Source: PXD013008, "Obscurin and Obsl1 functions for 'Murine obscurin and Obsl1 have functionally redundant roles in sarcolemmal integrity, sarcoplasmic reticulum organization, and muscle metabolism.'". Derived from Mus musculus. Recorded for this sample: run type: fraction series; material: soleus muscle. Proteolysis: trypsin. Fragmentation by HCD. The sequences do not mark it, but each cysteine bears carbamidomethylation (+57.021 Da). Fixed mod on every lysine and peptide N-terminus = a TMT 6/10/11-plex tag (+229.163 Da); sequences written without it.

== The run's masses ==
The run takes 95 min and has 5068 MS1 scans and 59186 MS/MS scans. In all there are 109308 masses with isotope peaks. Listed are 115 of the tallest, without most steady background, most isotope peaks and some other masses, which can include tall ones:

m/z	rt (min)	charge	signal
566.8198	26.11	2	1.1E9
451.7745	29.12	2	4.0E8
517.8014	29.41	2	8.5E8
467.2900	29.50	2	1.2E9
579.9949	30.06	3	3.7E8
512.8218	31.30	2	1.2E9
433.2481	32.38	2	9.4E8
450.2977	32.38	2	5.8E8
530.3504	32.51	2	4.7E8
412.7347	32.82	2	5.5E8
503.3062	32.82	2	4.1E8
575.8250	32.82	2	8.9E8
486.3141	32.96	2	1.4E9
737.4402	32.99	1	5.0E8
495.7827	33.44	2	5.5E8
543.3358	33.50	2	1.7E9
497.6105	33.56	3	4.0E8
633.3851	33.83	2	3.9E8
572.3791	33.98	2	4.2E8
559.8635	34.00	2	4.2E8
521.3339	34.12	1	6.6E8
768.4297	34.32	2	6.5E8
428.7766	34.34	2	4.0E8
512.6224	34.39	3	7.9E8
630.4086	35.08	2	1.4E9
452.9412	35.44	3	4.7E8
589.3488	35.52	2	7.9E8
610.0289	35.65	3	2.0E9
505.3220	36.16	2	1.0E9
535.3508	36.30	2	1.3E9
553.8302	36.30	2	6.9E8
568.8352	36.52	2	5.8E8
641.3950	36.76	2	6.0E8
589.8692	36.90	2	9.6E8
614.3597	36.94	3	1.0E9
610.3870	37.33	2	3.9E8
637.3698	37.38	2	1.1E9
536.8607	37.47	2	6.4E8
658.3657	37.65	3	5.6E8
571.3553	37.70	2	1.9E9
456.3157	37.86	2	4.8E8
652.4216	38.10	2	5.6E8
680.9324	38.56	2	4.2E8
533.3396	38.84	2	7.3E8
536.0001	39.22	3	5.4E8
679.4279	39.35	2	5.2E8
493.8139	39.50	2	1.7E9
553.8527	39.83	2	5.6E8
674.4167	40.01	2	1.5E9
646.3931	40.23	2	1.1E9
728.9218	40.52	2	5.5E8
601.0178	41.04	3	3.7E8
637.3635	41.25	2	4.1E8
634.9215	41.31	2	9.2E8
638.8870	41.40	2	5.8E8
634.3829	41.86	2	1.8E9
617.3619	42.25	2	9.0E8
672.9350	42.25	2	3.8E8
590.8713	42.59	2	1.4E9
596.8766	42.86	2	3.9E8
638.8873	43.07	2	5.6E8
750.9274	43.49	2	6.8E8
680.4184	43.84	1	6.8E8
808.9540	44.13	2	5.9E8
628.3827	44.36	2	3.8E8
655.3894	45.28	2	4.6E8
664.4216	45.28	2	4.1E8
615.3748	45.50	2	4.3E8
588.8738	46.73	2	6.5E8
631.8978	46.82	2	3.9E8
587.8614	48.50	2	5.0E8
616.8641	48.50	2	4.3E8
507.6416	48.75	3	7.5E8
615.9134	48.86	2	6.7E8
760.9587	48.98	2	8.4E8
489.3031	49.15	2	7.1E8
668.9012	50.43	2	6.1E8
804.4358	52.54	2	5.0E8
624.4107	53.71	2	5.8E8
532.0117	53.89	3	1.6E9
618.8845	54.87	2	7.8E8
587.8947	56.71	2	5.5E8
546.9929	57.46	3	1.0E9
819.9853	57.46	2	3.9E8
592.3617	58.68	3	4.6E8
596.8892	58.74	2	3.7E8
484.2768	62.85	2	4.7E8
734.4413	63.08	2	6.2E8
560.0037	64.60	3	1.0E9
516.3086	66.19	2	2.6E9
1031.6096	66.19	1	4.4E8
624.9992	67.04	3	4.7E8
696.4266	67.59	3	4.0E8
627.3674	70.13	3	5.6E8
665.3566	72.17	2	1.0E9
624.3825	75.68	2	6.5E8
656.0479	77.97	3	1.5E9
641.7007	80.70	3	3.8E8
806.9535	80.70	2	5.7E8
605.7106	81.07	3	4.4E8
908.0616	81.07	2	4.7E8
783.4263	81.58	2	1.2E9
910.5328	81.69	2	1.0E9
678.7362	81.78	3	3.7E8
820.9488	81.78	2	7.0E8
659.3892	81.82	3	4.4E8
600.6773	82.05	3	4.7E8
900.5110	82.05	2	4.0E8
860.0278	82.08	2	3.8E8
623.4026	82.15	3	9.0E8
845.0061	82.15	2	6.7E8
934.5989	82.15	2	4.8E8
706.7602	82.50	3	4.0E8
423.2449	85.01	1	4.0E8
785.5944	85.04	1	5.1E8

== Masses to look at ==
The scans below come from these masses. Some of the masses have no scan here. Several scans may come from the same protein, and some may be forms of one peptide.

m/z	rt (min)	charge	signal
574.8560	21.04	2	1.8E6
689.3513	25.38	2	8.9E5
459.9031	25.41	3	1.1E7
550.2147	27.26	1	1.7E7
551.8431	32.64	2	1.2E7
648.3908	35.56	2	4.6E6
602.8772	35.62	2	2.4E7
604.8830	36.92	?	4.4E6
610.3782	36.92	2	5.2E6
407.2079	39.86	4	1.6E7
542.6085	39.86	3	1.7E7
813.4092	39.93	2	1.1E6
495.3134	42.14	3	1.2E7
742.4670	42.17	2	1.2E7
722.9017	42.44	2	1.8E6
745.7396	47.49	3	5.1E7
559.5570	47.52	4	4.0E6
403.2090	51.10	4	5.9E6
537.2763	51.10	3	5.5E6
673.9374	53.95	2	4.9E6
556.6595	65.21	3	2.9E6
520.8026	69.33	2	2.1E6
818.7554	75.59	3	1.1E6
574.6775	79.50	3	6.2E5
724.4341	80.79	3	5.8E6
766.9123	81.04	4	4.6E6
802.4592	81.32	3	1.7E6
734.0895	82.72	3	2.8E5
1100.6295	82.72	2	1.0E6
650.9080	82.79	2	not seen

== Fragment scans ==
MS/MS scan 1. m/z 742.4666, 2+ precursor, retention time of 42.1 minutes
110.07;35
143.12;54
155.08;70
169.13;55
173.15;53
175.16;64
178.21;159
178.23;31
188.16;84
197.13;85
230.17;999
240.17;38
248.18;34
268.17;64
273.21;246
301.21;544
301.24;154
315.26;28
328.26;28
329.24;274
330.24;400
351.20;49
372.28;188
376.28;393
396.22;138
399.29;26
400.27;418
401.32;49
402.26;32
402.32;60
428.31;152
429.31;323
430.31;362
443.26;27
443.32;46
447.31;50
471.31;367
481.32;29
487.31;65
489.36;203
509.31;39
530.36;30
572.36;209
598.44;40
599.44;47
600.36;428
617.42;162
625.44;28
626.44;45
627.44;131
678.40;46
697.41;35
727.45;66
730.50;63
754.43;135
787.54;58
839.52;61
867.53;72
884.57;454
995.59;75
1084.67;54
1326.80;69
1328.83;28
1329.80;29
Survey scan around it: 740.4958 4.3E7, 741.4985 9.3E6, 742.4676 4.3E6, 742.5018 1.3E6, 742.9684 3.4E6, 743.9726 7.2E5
Assigned peaks: 230.17 -> cleaved tag; 301.21 -> b1; 884.57 -> y6; 600.36 -> b4; 400.27 -> b2; 376.28 -> y1; 471.31 -> b3; 273.21 -> a1; 572.36 -> a4; 489.36 -> y2; 372.28 -> a2; 617.42 -> y3; 396.22 -> int. PGIQ; 754.43 -> b6; 995.59 -> b8; 867.53 -> b7; 155.08 -> int. PG; 268.17 -> int. PGI; 730.50 -> y4; 839.52 -> a7; 787.54 -> y5; 1084.67 -> y8; 443.32 -> a3; 509.31 -> int. PGIQL; 697.41 -> b5
Proposed peptides:
* AVAEPGIQLK | confident, 99%
Source protein: Thrombospondin-4 (Thbs4, Q9Z1T2) (or a close relative)

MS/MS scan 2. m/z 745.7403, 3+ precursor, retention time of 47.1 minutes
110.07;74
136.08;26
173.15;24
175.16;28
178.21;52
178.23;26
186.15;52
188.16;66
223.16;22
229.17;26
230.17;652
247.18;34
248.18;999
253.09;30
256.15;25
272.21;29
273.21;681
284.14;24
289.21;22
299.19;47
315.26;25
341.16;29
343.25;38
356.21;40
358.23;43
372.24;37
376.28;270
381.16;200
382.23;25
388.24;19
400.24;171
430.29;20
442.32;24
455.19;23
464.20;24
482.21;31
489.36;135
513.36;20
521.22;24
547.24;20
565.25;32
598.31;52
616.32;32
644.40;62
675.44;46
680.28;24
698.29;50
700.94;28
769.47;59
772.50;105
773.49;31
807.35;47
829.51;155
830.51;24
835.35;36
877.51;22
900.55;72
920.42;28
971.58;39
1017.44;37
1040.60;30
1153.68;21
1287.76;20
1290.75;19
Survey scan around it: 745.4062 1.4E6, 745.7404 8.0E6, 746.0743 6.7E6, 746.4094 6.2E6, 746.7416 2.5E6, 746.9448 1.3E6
Assigned peaks: 230.17 -> cleaved tag; 376.28 -> y1; 489.36 -> y2; 358.23 -> b1
Proposed peptides:
* QM[Oxidation]LTESM[Oxidation]LEPVPELK | likely, 65%
Source protein: Ubiquitin conjugation factor E4 B (Ube4b, Q9ES00), if the peptide is right

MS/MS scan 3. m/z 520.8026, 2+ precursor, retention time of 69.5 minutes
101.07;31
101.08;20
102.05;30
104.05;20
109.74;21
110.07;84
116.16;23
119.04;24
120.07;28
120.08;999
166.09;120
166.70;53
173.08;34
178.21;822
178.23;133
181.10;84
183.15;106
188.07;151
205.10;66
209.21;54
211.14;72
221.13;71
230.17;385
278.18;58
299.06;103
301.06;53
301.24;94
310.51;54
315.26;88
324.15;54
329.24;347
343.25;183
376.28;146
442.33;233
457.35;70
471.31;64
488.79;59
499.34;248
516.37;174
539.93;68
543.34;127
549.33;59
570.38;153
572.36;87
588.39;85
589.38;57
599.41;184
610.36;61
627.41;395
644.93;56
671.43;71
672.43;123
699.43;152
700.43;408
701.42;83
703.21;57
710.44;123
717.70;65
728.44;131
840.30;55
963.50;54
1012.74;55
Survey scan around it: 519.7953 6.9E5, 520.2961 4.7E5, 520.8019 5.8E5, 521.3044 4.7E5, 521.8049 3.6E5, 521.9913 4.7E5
Assigned peaks: 120.08 -> imm. F; 627.41 -> b4; 230.17 -> cleaved tag; 329.24 -> b1; 499.34 -> b3; 442.33 -> b2; 599.41 -> a4; 728.44 -> b5; 710.44 -> b5-H2O; 166.09 -> y1; 301.24 -> a1; 610.36 -> b4-NH3; 101.07 -> imm. Q
Proposed peptides:
* VLGQTFF | confident, 98%
Source protein: Wolframin (Wfs1, P56695)

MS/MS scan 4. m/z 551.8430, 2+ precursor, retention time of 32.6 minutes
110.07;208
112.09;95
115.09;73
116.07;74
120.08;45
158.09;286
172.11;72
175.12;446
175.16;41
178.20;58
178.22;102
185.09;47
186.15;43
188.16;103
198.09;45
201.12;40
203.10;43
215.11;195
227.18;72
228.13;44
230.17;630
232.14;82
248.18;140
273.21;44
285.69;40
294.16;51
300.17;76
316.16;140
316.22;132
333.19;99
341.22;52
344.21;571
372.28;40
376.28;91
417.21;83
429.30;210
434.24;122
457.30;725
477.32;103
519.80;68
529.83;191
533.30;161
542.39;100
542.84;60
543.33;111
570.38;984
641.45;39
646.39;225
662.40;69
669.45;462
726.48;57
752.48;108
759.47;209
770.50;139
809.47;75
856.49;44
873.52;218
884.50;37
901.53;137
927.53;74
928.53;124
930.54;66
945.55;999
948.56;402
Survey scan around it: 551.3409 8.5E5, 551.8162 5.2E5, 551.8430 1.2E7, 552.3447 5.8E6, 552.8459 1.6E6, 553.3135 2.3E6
Assigned peaks: 570.38 -> b3; 457.30 -> b2; 230.17 -> cleaved tag; 344.21 -> b1; 669.45 -> b4; 175.12 -> y1; 158.09 -> y1-NH3; 646.39 -> y6; 429.30 -> a2; 759.47 -> y7; 215.11 -> y2-NH3; 533.30 -> y5; 316.16 -> y3-NH3; 770.50 -> b5; 316.22 -> a1; 434.24 -> y4; 543.33 -> parent-NH3^2; 752.48 -> b5-H2O; 542.39 -> a3; 333.19 -> y3; 112.09 -> imm. R-NH3; 417.21 -> y4-NH3; 232.14 -> y2; 227.18 -> int. LL; 542.84 -> parent-H2O^2; 185.09 -> int. TT-H2O; 203.10 -> int. TT; 201.12 -> int. VT
Proposed peptides:
* NLLVTTGR | confident, 99%
Source protein: Exportin-2 (Cse1l, Q9ERK4)

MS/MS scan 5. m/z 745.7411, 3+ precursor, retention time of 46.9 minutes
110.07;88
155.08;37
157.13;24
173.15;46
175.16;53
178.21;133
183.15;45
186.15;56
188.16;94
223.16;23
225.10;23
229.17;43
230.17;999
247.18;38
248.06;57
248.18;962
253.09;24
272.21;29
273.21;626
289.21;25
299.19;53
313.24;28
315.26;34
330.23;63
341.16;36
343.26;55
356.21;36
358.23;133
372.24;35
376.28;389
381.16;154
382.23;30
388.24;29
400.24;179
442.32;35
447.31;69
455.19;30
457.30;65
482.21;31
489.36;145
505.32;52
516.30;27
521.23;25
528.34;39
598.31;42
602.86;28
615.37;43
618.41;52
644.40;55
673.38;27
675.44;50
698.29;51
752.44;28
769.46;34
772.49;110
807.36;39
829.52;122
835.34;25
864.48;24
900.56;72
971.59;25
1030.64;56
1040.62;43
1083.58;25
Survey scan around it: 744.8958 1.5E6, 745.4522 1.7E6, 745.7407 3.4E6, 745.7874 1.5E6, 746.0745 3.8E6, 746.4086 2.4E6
Assigned peaks: 230.17 -> cleaved tag; 376.28 -> y1; 489.36 -> y2; 358.23 -> b1; 330.23 -> a1; 618.41 -> y3; 1040.62 -> y7
Proposed peptides:
* QM[Oxidation]LTESM[Oxidation]LEPVPELK | probable, 90%
Source protein: Ubiquitin conjugation factor E4 B (Ube4b, Q9ES00)

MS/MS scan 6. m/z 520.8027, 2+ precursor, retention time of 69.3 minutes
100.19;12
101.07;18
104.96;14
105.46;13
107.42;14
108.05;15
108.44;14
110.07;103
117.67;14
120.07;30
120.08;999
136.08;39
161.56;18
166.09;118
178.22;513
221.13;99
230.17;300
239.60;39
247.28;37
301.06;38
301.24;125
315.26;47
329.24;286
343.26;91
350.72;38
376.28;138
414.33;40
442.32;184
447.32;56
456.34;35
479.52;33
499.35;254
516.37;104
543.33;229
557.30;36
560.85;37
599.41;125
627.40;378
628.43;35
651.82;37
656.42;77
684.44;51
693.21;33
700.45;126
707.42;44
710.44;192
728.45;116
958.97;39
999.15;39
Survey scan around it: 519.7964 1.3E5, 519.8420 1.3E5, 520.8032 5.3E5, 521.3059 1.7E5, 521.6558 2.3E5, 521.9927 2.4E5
The same precursor as scan 3 and at about the same time. Shared peaks include scan 3's b1, b2, b3, b4, b5 and y1.
Assigned peaks: 120.08 -> imm. F; 627.40 -> b4; 230.17 -> cleaved tag; 329.24 -> b1; 499.35 -> b3; 710.44 -> b5-H2O; 442.32 -> b2; 599.41 -> a4; 301.24 -> a1; 166.09 -> y1; 728.45 -> b5; 414.33 -> a2; 101.07 -> imm. Q
Proposed peptides:
* VLGQTFF | confident, 98%
Source protein: Wolframin (Wfs1, P56695)

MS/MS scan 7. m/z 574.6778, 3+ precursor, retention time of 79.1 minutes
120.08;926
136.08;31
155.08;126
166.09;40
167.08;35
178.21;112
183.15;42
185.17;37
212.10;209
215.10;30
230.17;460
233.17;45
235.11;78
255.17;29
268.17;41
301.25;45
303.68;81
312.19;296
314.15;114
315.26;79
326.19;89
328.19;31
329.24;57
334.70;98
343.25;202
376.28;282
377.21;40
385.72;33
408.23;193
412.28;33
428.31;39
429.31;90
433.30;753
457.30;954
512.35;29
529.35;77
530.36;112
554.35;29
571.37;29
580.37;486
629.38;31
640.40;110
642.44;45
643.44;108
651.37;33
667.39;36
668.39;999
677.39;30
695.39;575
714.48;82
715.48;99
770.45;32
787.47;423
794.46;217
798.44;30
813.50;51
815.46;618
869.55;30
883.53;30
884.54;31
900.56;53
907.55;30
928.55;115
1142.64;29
Assigned peaks: 668.39 -> b4; 457.30 -> b2; 120.08 -> imm. F; 433.30 -> y2; 815.46 -> b5; 695.39 -> y4; 580.37 -> y3; 230.17 -> cleaved tag; 787.47 -> a5; 376.28 -> y1; 794.46 -> y5; 212.10 -> int. NP; 343.25 -> b1; 928.55 -> b6; 640.40 -> a4; 429.31 -> a2; 315.26 -> a1; 900.56 -> a6; 651.37 -> b4-NH3; 328.19 -> int. LVD; 215.10 -> int. VD; 907.55 -> y6; 677.39 -> y4-H2O; 798.44 -> b5-NH3; 554.35 -> b3; 1142.64 -> b8
Proposed peptides:
* LNPNFLVDFGK | probable, 90%
Source protein: Selenium-binding protein 2 (Selenbp2, Q63836) (or a close relative)

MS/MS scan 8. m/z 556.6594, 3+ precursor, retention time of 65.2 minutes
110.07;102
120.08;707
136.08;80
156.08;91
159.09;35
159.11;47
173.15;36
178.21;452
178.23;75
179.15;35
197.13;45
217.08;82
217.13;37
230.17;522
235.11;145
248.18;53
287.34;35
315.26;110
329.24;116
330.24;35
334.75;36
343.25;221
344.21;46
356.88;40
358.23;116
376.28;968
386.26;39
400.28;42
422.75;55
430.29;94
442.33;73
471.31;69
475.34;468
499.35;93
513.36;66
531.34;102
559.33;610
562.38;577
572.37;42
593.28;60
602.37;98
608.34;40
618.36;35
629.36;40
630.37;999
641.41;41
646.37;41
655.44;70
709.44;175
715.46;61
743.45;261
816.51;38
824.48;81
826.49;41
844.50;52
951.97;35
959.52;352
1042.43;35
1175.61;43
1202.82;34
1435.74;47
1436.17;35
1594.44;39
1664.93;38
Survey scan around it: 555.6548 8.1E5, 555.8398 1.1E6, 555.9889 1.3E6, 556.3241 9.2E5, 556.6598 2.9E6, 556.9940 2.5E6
Assigned peaks: 630.37 -> b4; 376.28 -> y1; 120.08 -> imm. F; 559.33 -> b3; 562.38 -> y3; 230.17 -> cleaved tag; 475.34 -> y2; 959.52 -> b7; 743.45 -> b5; 343.25 -> b1; 709.44 -> y4; 235.11 -> int. FS; 315.26 -> a1; 531.34 -> a3; 602.37 -> a4; 430.29 -> b2; 217.08 -> int. SE; 824.48 -> y5; 715.46 -> a5; 844.50 -> b6; 1175.61 -> b9-H2O; 826.49 -> b6-H2O
Proposed peptides:
* LSEALTDFSVK | confident, 99%
Source protein: Plasma protease C1 inhibitor (Serping1, P97290)

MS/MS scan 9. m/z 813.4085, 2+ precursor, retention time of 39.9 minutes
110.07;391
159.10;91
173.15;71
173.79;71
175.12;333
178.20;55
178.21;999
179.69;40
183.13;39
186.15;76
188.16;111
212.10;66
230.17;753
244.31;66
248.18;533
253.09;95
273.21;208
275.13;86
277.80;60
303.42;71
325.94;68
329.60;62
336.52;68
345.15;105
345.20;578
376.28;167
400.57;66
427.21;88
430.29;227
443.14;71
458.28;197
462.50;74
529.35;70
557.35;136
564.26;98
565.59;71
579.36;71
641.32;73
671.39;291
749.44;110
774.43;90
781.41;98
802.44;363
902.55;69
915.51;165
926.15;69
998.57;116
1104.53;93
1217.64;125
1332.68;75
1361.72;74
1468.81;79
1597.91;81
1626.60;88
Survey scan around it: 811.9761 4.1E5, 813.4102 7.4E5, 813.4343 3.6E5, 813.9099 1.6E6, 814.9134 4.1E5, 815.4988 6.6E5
Assigned peaks: 230.17 -> cleaved tag; 345.20 -> b1; 110.07 -> imm. H; 802.44 -> b5; 175.12 -> y1; 671.39 -> b4; 430.29 -> a2; 458.28 -> b2; 915.51 -> b6; 557.35 -> b3; 564.26 -> y4; 781.41 -> parent-CH4SO^2; 427.21 -> y3; 641.32 -> y10^2; 529.35 -> a3
Proposed peptides:
* DIVNMLM[Oxidation]HHDR | confident, 99%
Source protein: Glycogen phosphorylase, muscle form (Pygm, Q9WUB3)

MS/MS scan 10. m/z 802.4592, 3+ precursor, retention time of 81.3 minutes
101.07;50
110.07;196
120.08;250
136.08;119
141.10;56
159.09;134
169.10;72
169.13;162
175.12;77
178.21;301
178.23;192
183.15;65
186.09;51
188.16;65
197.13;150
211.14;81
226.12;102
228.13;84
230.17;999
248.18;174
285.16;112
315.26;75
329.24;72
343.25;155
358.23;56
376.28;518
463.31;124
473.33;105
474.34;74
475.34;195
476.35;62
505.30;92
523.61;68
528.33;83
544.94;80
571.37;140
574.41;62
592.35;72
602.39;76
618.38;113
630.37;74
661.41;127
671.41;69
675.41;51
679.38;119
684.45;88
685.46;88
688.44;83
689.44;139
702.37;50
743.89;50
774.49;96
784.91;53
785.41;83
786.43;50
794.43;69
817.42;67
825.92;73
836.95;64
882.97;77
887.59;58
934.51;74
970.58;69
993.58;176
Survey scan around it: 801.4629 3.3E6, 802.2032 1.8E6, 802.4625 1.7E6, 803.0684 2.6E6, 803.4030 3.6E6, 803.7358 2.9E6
Assigned peaks: 230.17 -> cleaved tag; 376.28 -> y1; 120.08 -> imm. F; 475.34 -> y2; 661.41 -> y4; 618.38 -> b3; 774.49 -> y5; 505.30 -> b2; 934.51 -> b6; 887.59 -> y6; 358.23 -> b1; 675.41 -> b4; 101.07 -> imm. Q; 786.43 -> b5-NH3
Proposed peptides:
* QFLGQMTQLNQLLGEVK | confident, 99%
Source protein: Thrombospondin-4 (Thbs4, Q9Z1T2)

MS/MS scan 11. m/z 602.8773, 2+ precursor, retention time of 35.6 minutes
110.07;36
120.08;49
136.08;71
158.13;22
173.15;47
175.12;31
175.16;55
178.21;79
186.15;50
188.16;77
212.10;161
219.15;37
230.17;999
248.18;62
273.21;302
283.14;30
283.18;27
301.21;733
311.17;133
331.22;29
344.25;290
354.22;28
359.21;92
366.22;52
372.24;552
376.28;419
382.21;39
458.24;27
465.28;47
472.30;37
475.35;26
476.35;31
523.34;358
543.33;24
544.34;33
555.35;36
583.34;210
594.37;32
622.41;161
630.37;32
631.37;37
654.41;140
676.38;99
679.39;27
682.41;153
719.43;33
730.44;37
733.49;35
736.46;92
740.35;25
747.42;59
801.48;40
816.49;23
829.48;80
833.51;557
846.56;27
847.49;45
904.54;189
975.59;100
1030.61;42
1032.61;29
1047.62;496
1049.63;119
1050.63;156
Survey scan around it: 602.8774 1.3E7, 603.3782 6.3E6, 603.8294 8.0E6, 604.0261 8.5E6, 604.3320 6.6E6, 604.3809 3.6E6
Assigned peaks: 230.17 -> cleaved tag; 301.21 -> b1; 833.51 -> y5; 372.24 -> b2; 376.28 -> y1; 523.34 -> y2; 273.21 -> a1; 344.25 -> a2; 583.34 -> b4; 904.54 -> y6; 212.10 -> int. PN; 622.41 -> y3; 682.41 -> b5; 654.41 -> a5; 311.17 -> int. PNV; 736.46 -> y4; 829.48 -> b6; 120.08 -> imm. F; 801.48 -> a6; 382.21 -> int. APNV; 555.35 -> a4; 719.43 -> y4-NH3; 594.37 -> parent-NH3^2; 283.14 -> int. APN; 458.24 -> int. PNVF; 816.49 -> y5-NH3
Proposed peptides:
* AAPNVFK | confident, 99%
Source protein: Selenium-binding protein 2 (Selenbp2, Q63836) (or a close relative)

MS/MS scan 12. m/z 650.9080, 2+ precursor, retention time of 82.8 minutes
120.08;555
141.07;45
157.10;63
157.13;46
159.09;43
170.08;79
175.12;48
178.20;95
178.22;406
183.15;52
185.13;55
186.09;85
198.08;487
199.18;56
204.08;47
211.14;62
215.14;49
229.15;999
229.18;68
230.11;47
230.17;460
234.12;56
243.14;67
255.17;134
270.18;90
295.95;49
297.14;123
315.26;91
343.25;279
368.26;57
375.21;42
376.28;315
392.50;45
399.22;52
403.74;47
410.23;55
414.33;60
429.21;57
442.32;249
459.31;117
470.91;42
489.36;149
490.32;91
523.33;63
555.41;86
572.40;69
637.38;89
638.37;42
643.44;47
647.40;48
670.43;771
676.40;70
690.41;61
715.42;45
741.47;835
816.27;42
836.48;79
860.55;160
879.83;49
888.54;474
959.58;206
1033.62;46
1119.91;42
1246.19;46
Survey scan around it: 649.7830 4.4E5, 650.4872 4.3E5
Assigned peaks: 229.15 -> y2; 741.47 -> b5; 670.43 -> b4; 120.08 -> imm. F; 888.54 -> b6; 230.17 -> cleaved tag; 343.25 -> b1; 442.32 -> b2; 959.58 -> b7; 315.26 -> a1; 555.41 -> b3; 211.14 -> y2-H2O; 414.33 -> a2; 185.13 -> int. AL; 399.22 -> int. VLDA; 157.13 -> int. AL-CO
Proposed peptides:
* LVLDAFALPL | confident, 99%
Source protein: Exportin-2 (Cse1l, Q9ERK4)

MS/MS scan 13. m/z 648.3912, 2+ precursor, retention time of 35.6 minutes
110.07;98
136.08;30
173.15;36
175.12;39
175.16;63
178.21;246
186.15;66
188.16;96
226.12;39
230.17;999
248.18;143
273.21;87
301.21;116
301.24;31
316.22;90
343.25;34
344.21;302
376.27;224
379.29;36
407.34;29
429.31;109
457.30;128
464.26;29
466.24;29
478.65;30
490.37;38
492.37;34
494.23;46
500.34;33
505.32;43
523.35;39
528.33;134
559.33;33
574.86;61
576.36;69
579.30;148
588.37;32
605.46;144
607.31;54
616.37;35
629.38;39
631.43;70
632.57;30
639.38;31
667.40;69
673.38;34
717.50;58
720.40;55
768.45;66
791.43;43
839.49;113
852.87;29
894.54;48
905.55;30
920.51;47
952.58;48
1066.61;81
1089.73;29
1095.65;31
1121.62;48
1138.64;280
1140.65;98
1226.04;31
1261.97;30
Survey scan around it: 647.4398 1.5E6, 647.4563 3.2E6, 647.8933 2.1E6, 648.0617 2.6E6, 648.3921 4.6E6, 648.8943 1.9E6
Assigned peaks: 230.17 -> cleaved tag; 344.21 -> b1; 528.33 -> b3; 457.30 -> b2; 839.49 -> y6; 429.31 -> a2; 316.22 -> a1; 667.40 -> y4; 768.45 -> y5; 952.58 -> y7; 629.38 -> b4; 523.35 -> y2; 500.34 -> a3; 639.38 -> parent-H2O^2
Proposed peptides:
* NIATSGKF | confident, 98%
Source protein: Glycogen phosphorylase, muscle form (Pygm, Q9WUB3)

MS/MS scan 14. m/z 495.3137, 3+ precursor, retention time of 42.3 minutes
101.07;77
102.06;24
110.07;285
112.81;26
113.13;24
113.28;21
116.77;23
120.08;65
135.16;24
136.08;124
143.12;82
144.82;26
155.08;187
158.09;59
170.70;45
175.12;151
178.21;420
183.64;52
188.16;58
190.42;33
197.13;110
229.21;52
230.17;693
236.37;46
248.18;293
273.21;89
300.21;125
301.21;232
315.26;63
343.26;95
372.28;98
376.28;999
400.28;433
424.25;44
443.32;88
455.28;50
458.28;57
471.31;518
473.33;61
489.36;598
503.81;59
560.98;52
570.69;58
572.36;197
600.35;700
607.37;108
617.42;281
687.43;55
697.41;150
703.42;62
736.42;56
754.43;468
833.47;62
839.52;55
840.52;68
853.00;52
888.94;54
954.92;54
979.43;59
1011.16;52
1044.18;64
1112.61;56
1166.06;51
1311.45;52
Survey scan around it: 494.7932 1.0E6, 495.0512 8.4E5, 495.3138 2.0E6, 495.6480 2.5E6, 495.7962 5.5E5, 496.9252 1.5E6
Same neutral mass as scan 1, at another charge and at about the same time. The peaks in common include that scan's b2, b3, b4, b5, b6, y1, y2 and y3.
Assigned peaks: 376.28 -> y1; 600.35 -> b4; 230.17 -> cleaved tag; 489.36 -> y2; 471.31 -> b3; 754.43 -> b6; 400.28 -> b2; 617.42 -> y3; 301.21 -> b1; 572.36 -> a4; 155.08 -> int. PG; 697.41 -> b5; 372.28 -> a2; 273.21 -> a1; 443.32 -> a3; 101.07 -> imm. Q; 736.42 -> b6-H2O; 102.06 -> imm. E
Proposed peptides:
* AVAEPGIQLK | confident, 99%
Source protein: Thrombospondin-4 (Thbs4, Q9Z1T2) (or a close relative)

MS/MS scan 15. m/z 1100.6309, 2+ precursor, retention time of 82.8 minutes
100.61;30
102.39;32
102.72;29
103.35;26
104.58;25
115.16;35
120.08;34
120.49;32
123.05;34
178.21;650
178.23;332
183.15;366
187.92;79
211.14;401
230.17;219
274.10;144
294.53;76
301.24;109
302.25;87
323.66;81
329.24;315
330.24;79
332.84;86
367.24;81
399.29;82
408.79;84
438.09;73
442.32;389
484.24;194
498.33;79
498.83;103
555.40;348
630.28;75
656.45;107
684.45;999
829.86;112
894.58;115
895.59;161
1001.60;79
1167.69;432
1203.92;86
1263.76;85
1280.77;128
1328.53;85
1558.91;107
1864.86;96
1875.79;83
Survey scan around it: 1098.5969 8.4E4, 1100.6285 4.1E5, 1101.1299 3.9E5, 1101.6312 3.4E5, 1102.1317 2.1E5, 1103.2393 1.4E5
Assigned peaks: 684.45 -> b4; 1167.69 -> b9; 442.32 -> b2; 555.40 -> b3; 329.24 -> b1; 230.17 -> cleaved tag; 484.24 -> int. PLTGD; 274.10 -> int. TGD; 1280.77 -> b10; 894.58 -> b6; 301.24 -> a1; 656.45 -> a4; 367.24 -> int. PIVG; 120.08 -> imm. F
Proposed peptides:
* VILEPLTGDLPIVGAVSMF | probable, 85%
Source protein: Extended synaptotagmin-1 (Esyt1, Q3U7R1)

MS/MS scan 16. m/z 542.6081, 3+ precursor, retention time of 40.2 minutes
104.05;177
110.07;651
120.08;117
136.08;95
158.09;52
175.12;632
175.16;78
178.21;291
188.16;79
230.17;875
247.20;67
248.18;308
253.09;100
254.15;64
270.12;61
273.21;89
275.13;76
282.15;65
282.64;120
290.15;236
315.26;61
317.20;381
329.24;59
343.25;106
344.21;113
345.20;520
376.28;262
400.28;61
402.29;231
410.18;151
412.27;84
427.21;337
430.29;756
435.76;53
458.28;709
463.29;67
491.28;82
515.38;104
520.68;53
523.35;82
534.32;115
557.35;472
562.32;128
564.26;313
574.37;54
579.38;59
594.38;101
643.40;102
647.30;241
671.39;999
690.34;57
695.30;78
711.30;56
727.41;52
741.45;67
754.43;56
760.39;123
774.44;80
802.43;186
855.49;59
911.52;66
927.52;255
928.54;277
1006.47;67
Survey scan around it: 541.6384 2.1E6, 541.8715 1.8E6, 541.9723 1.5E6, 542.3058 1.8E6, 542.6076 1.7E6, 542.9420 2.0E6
The same neutral mass as scan 9, in a different charge state and at about the same time. Shared peaks include scan 9's b1, b2, b3, b4, b5, y1, y3 and y4.
Assigned peaks: 671.39 -> b4; 230.17 -> cleaved tag; 430.29 -> a2; 458.28 -> b2; 110.07 -> imm. H; 175.12 -> y1; 345.20 -> b1; 557.35 -> b3; 317.20 -> a1; 427.21 -> y3; 564.26 -> y4; 647.30 -> y5-CH4SO; 290.15 -> y2; 802.43 -> b5; 104.05 -> imm. M; 410.18 -> y3-NH3; 760.39 -> y6-CH4SO; 282.64 -> y4^2; 643.40 -> a4; 253.09 -> int. HD; 774.44 -> a5; 275.13 -> int. HH; 711.30 -> y5; 158.09 -> y1-NH3
Proposed peptides:
* DIVNMLM[Oxidation]HHDR | probable, 95%
Source protein: Glycogen phosphorylase, muscle form (Pygm, Q9WUB3)

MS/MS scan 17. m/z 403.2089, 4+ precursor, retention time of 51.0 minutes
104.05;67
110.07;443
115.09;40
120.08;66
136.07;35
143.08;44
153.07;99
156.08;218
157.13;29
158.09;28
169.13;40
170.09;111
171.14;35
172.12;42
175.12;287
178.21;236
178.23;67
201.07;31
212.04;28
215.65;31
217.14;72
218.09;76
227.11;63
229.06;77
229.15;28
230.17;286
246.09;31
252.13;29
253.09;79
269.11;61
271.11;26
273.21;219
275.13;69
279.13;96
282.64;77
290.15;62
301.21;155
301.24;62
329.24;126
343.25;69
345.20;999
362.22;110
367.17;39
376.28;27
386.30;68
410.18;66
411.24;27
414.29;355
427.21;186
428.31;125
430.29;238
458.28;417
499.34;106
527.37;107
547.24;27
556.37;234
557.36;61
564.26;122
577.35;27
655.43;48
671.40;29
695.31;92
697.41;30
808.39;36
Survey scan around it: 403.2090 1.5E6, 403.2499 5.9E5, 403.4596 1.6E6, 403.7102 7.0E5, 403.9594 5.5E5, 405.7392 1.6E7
Relative to scan 9, the neutral mass is about 16.00 Da lighter. Recurring here: that scan's b1, b2, b4, y1, y3 and y4.
Assigned peaks: 345.20 -> b1; 110.07 -> imm. H; 458.28 -> b2; 175.12 -> y1; 230.17 -> cleaved tag; 430.29 -> a2; 427.21 -> y3; 564.26 -> y4; 695.31 -> y5; 253.09 -> int. HD; 282.64 -> y4^2; 218.09 -> int. NM-CO; 275.13 -> int. HH; 104.05 -> imm. M; 410.18 -> y3-NH3; 290.15 -> y2; 269.11 -> int. MH; 808.39 -> y6; 246.09 -> int. NM; 671.40 -> b4; 158.09 -> y1-NH3; 547.24 -> y4-NH3
Proposed peptides:
* DIVNMLMHHDR | confident, 99%
Source protein: Glycogen phosphorylase, muscle form (Pygm, Q9WUB3)

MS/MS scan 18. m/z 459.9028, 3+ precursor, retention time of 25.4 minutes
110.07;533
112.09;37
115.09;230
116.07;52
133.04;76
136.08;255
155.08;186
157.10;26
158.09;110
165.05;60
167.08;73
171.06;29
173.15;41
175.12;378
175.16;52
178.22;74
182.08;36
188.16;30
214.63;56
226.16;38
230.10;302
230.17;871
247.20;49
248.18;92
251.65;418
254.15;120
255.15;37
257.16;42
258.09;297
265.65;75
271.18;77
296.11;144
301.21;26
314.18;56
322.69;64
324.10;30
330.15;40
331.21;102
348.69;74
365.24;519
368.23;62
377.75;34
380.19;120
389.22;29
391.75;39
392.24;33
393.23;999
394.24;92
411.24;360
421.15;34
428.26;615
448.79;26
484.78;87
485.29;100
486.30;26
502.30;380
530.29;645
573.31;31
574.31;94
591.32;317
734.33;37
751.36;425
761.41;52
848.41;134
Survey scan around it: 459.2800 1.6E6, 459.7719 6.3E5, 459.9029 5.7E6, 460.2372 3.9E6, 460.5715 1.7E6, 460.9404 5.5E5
Assigned peaks: 393.23 -> b1; 230.17 -> cleaved tag; 530.29 -> b2; 428.26 -> y4; 110.07 -> imm. H; 365.24 -> a1; 751.36 -> y6; 502.30 -> a2; 175.12 -> y1; 411.24 -> y4-NH3; 591.32 -> y5; 230.10 -> int. PC-CO; 258.09 -> int. PC; 136.08 -> imm. Y; 155.08 -> int. PG; 296.11 -> int. CY-CO; 848.41 -> y7; 254.15 -> int. PGV; 158.09 -> y1-NH3; 331.21 -> y3; 133.04 -> imm. C(cam); 265.65 -> b2^2; 214.63 -> y4^2; 257.16 -> y2-NH3; 734.33 -> y6-NH3; 112.09 -> imm. R-NH3; 421.15 -> int. PCY; 324.10 -> int. CY; 157.10 -> int. GV
Proposed peptides:
* YHPCYPGVR | confident, 99%
Source protein: Thrombospondin-4 (Thbs4, Q9Z1T2)

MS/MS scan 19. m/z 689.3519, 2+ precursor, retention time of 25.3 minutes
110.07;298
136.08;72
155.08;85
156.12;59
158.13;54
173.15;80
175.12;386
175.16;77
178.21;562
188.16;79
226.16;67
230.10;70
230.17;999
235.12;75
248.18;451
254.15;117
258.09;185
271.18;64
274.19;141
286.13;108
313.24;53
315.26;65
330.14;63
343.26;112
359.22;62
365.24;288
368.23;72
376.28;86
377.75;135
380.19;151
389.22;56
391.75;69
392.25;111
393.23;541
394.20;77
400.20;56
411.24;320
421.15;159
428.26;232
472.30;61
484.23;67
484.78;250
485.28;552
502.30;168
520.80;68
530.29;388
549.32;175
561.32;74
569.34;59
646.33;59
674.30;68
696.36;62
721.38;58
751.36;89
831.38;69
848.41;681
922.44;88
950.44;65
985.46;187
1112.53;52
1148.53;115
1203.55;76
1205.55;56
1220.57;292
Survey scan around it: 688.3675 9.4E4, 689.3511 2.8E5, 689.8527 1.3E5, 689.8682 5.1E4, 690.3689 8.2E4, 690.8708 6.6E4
The same neutral mass as scan 18, at another charge and at about the same time. Recurring here: that scan's b1, b2, y1, y4, y6 and y7.
Assigned peaks: 230.17 -> cleaved tag; 848.41 -> y7; 393.23 -> b1; 530.29 -> b2; 175.12 -> y1; 411.24 -> y4-NH3; 110.07 -> imm. H; 365.24 -> a1; 428.26 -> y4; 985.46 -> y8; 502.30 -> a2; 421.15 -> int. PCY; 274.19 -> y2; 254.15 -> int. PGV; 751.36 -> y6; 922.44 -> a5; 136.08 -> imm. Y; 831.38 -> y7-NH3; 674.30 -> int. PCYPGV; 950.44 -> b5
Proposed peptides:
* YHPCYPGVR | confident, 99%
Source protein: Thrombospondin-4 (Thbs4, Q9Z1T2)

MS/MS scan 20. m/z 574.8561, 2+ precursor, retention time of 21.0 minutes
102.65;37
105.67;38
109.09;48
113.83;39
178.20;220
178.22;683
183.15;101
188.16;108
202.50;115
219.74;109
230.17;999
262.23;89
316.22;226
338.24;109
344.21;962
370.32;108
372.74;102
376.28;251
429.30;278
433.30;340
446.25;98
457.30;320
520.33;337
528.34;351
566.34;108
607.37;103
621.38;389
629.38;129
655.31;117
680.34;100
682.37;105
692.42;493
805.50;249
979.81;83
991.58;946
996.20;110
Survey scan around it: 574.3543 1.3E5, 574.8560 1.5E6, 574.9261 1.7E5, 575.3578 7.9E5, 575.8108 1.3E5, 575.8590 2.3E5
Relative to scan 13, this peptide measures about 147.07 Da lighter. The peaks in common include scan 13's b1, b2, b3 and b4. Shifted by that mass: that scan's y2 to 376.28 (y1 here), y4 to 520.33 (y3 here), y5 to 621.38 (y4 here), y6 to 692.42 (y5 here), y7 to 805.50 (y6 here).
Assigned peaks: 230.17 -> cleaved tag; 344.21 -> b1; 692.42 -> y5; 621.38 -> y4; 528.34 -> b3; 433.30 -> y2; 520.33 -> y3; 457.30 -> b2; 429.30 -> a2; 376.28 -> y1; 805.50 -> y6; 316.22 -> a1; 629.38 -> b4; 566.34 -> parent-NH3^2
Proposed peptides:
* NIATSGK | confident, 99%
Source protein: Glycogen phosphorylase, muscle form (Pygm, Q9WUB3)

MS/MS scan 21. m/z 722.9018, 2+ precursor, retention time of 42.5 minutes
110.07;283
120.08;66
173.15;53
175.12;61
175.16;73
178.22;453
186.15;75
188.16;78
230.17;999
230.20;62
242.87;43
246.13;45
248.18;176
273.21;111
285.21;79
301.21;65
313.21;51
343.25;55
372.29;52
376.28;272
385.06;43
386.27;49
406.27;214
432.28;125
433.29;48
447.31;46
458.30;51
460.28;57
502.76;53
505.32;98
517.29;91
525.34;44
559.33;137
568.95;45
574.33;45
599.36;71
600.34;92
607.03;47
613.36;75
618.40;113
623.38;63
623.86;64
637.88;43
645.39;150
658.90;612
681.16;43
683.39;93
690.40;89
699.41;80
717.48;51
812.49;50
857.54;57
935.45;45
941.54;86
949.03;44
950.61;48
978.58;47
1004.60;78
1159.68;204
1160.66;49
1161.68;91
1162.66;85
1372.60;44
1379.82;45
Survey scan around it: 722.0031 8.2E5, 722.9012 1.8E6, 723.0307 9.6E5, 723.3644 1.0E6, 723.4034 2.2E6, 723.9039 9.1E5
Assigned peaks: 230.17 -> cleaved tag; 376.28 -> y1; 618.40 -> y3; 505.32 -> y2; 517.29 -> b3-CH4SO; 1004.60 -> y7-CH4SO; 120.08 -> imm. F; 717.48 -> y4
Proposed peptides:
* M[Oxidation]FGM[Oxidation]VLEK | probable, 90%
Source protein: Exportin-2 (Cse1l, Q9ERK4)

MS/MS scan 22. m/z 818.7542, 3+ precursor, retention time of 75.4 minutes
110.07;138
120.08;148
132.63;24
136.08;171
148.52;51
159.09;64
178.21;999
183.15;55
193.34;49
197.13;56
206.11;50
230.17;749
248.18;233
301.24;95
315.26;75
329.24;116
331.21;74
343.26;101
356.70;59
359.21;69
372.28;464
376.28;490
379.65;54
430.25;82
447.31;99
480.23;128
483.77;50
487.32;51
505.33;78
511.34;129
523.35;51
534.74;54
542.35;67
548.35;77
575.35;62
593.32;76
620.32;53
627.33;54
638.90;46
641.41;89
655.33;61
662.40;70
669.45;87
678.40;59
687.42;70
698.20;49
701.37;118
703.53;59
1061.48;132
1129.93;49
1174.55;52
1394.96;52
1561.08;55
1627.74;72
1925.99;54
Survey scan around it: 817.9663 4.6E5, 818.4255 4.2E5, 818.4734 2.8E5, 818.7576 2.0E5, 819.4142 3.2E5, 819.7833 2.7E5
Assigned peaks: none made
Proposed peptides: unidentified

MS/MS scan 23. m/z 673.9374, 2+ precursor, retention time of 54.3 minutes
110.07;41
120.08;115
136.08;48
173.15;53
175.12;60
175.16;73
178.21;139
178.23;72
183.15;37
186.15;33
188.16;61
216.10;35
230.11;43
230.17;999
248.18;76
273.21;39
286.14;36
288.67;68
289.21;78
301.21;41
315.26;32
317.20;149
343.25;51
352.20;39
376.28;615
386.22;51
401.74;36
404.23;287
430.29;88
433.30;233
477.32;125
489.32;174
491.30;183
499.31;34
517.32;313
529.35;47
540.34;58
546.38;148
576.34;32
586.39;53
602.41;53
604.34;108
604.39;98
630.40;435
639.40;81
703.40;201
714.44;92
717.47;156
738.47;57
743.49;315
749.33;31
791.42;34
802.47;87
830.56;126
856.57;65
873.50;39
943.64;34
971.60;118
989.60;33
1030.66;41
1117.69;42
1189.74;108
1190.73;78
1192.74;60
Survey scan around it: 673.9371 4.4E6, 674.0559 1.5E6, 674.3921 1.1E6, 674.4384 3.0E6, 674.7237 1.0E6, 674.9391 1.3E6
Assigned peaks: 230.17 -> cleaved tag; 376.28 -> y1; 630.40 -> b4; 743.49 -> b5; 517.32 -> b3; 404.23 -> b2; 491.30 -> y2; 489.32 -> a3; 717.47 -> y4; 317.20 -> b1; 830.56 -> y5; 971.60 -> b7; 604.39 -> y3; 289.21 -> a1; 856.57 -> b6; 602.41 -> a4; 386.22 -> b2-H2O; 1030.66 -> y7; 499.31 -> b3-H2O; 943.64 -> y6
Proposed peptides:
* SSILLIDK | confident, 99%
Source protein: Synaptopodin (Synpo, Q8CC35)

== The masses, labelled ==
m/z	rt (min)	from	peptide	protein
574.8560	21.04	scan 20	NIATSGK	Pygm
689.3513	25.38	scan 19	YHPCYPGVR	Thbs4
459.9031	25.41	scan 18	YHPCYPGVR	Thbs4
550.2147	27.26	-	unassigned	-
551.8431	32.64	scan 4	NLLVTTGR	Cse1l
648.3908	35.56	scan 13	NIATSGKF	Pygm
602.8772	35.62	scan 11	AAPNVFK	Selenbp2 (or a close relative)
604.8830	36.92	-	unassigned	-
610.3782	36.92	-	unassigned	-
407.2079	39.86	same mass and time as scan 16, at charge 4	DIVNMLM[Oxidation]HHDR	Pygm
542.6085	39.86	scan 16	DIVNMLM[Oxidation]HHDR	Pygm
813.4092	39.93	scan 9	DIVNMLM[Oxidation]HHDR	Pygm
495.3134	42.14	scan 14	AVAEPGIQLK	Thbs4 (or a close relative)
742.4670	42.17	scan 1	AVAEPGIQLK	Thbs4 (or a close relative)
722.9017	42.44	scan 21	M[Oxidation]FGM[Oxidation]VLEK	Cse1l
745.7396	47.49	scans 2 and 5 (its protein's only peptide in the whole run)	QM[Oxidation]LTESM[Oxidation]LEPVPELK	Ube4b (rests on one peptide)
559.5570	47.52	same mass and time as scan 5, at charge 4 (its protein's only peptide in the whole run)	QM[Oxidation]LTESM[Oxidation]LEPVPELK	Ube4b (rests on one peptide)
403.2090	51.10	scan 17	DIVNMLMHHDR	Pygm
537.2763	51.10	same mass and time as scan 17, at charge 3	DIVNMLMHHDR	Pygm
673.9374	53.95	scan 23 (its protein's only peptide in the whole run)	SSILLIDK	Synpo (rests on one peptide)
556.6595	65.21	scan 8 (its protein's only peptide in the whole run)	LSEALTDFSVK	Serping1 (rests on one peptide)
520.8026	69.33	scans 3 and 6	VLGQTFF	Wfs1
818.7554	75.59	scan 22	unassigned	-
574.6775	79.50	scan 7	LNPNFLVDFGK	Selenbp2 (or a close relative)
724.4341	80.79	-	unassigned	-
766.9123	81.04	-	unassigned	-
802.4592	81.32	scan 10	QFLGQMTQLNQLLGEVK	Thbs4
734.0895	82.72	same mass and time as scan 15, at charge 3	VILEPLTGDLPIVGAVSMF	Esyt1
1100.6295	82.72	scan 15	VILEPLTGDLPIVGAVSMF	Esyt1
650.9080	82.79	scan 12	LVLDAFALPL	Cse1l

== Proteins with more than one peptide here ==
- Scans 1, 10, 14, 18 and 19: 3 peptides of Thrombospondin-4 (Thbs4, Q9Z1T2). These scans cover residues 224-240, 334-342 and 830-839 of its 963 residues. 1 of the peptides could also come from a close relative.
- Scans 4, 12 and 21: 3 peptides of Exportin-2 (Cse1l, Q9ERK4). These scans cover residues 175-184, 299-306 and 817-824 of its 971 residues.
- Scans 7 and 11: 2 peptides of Selenium-binding protein 2 (Selenbp2, Q63836). These scans cover residues 205-211 and 438-448 of its 472 residues. Each could also come from a close relative.
- Scans 9, 13, 16, 17 and 20: 3 peptides of Glycogen phosphorylase, muscle form (Pygm, Q9WUB3). These scans cover residues 761-771 and 805-812 of its 842 residues.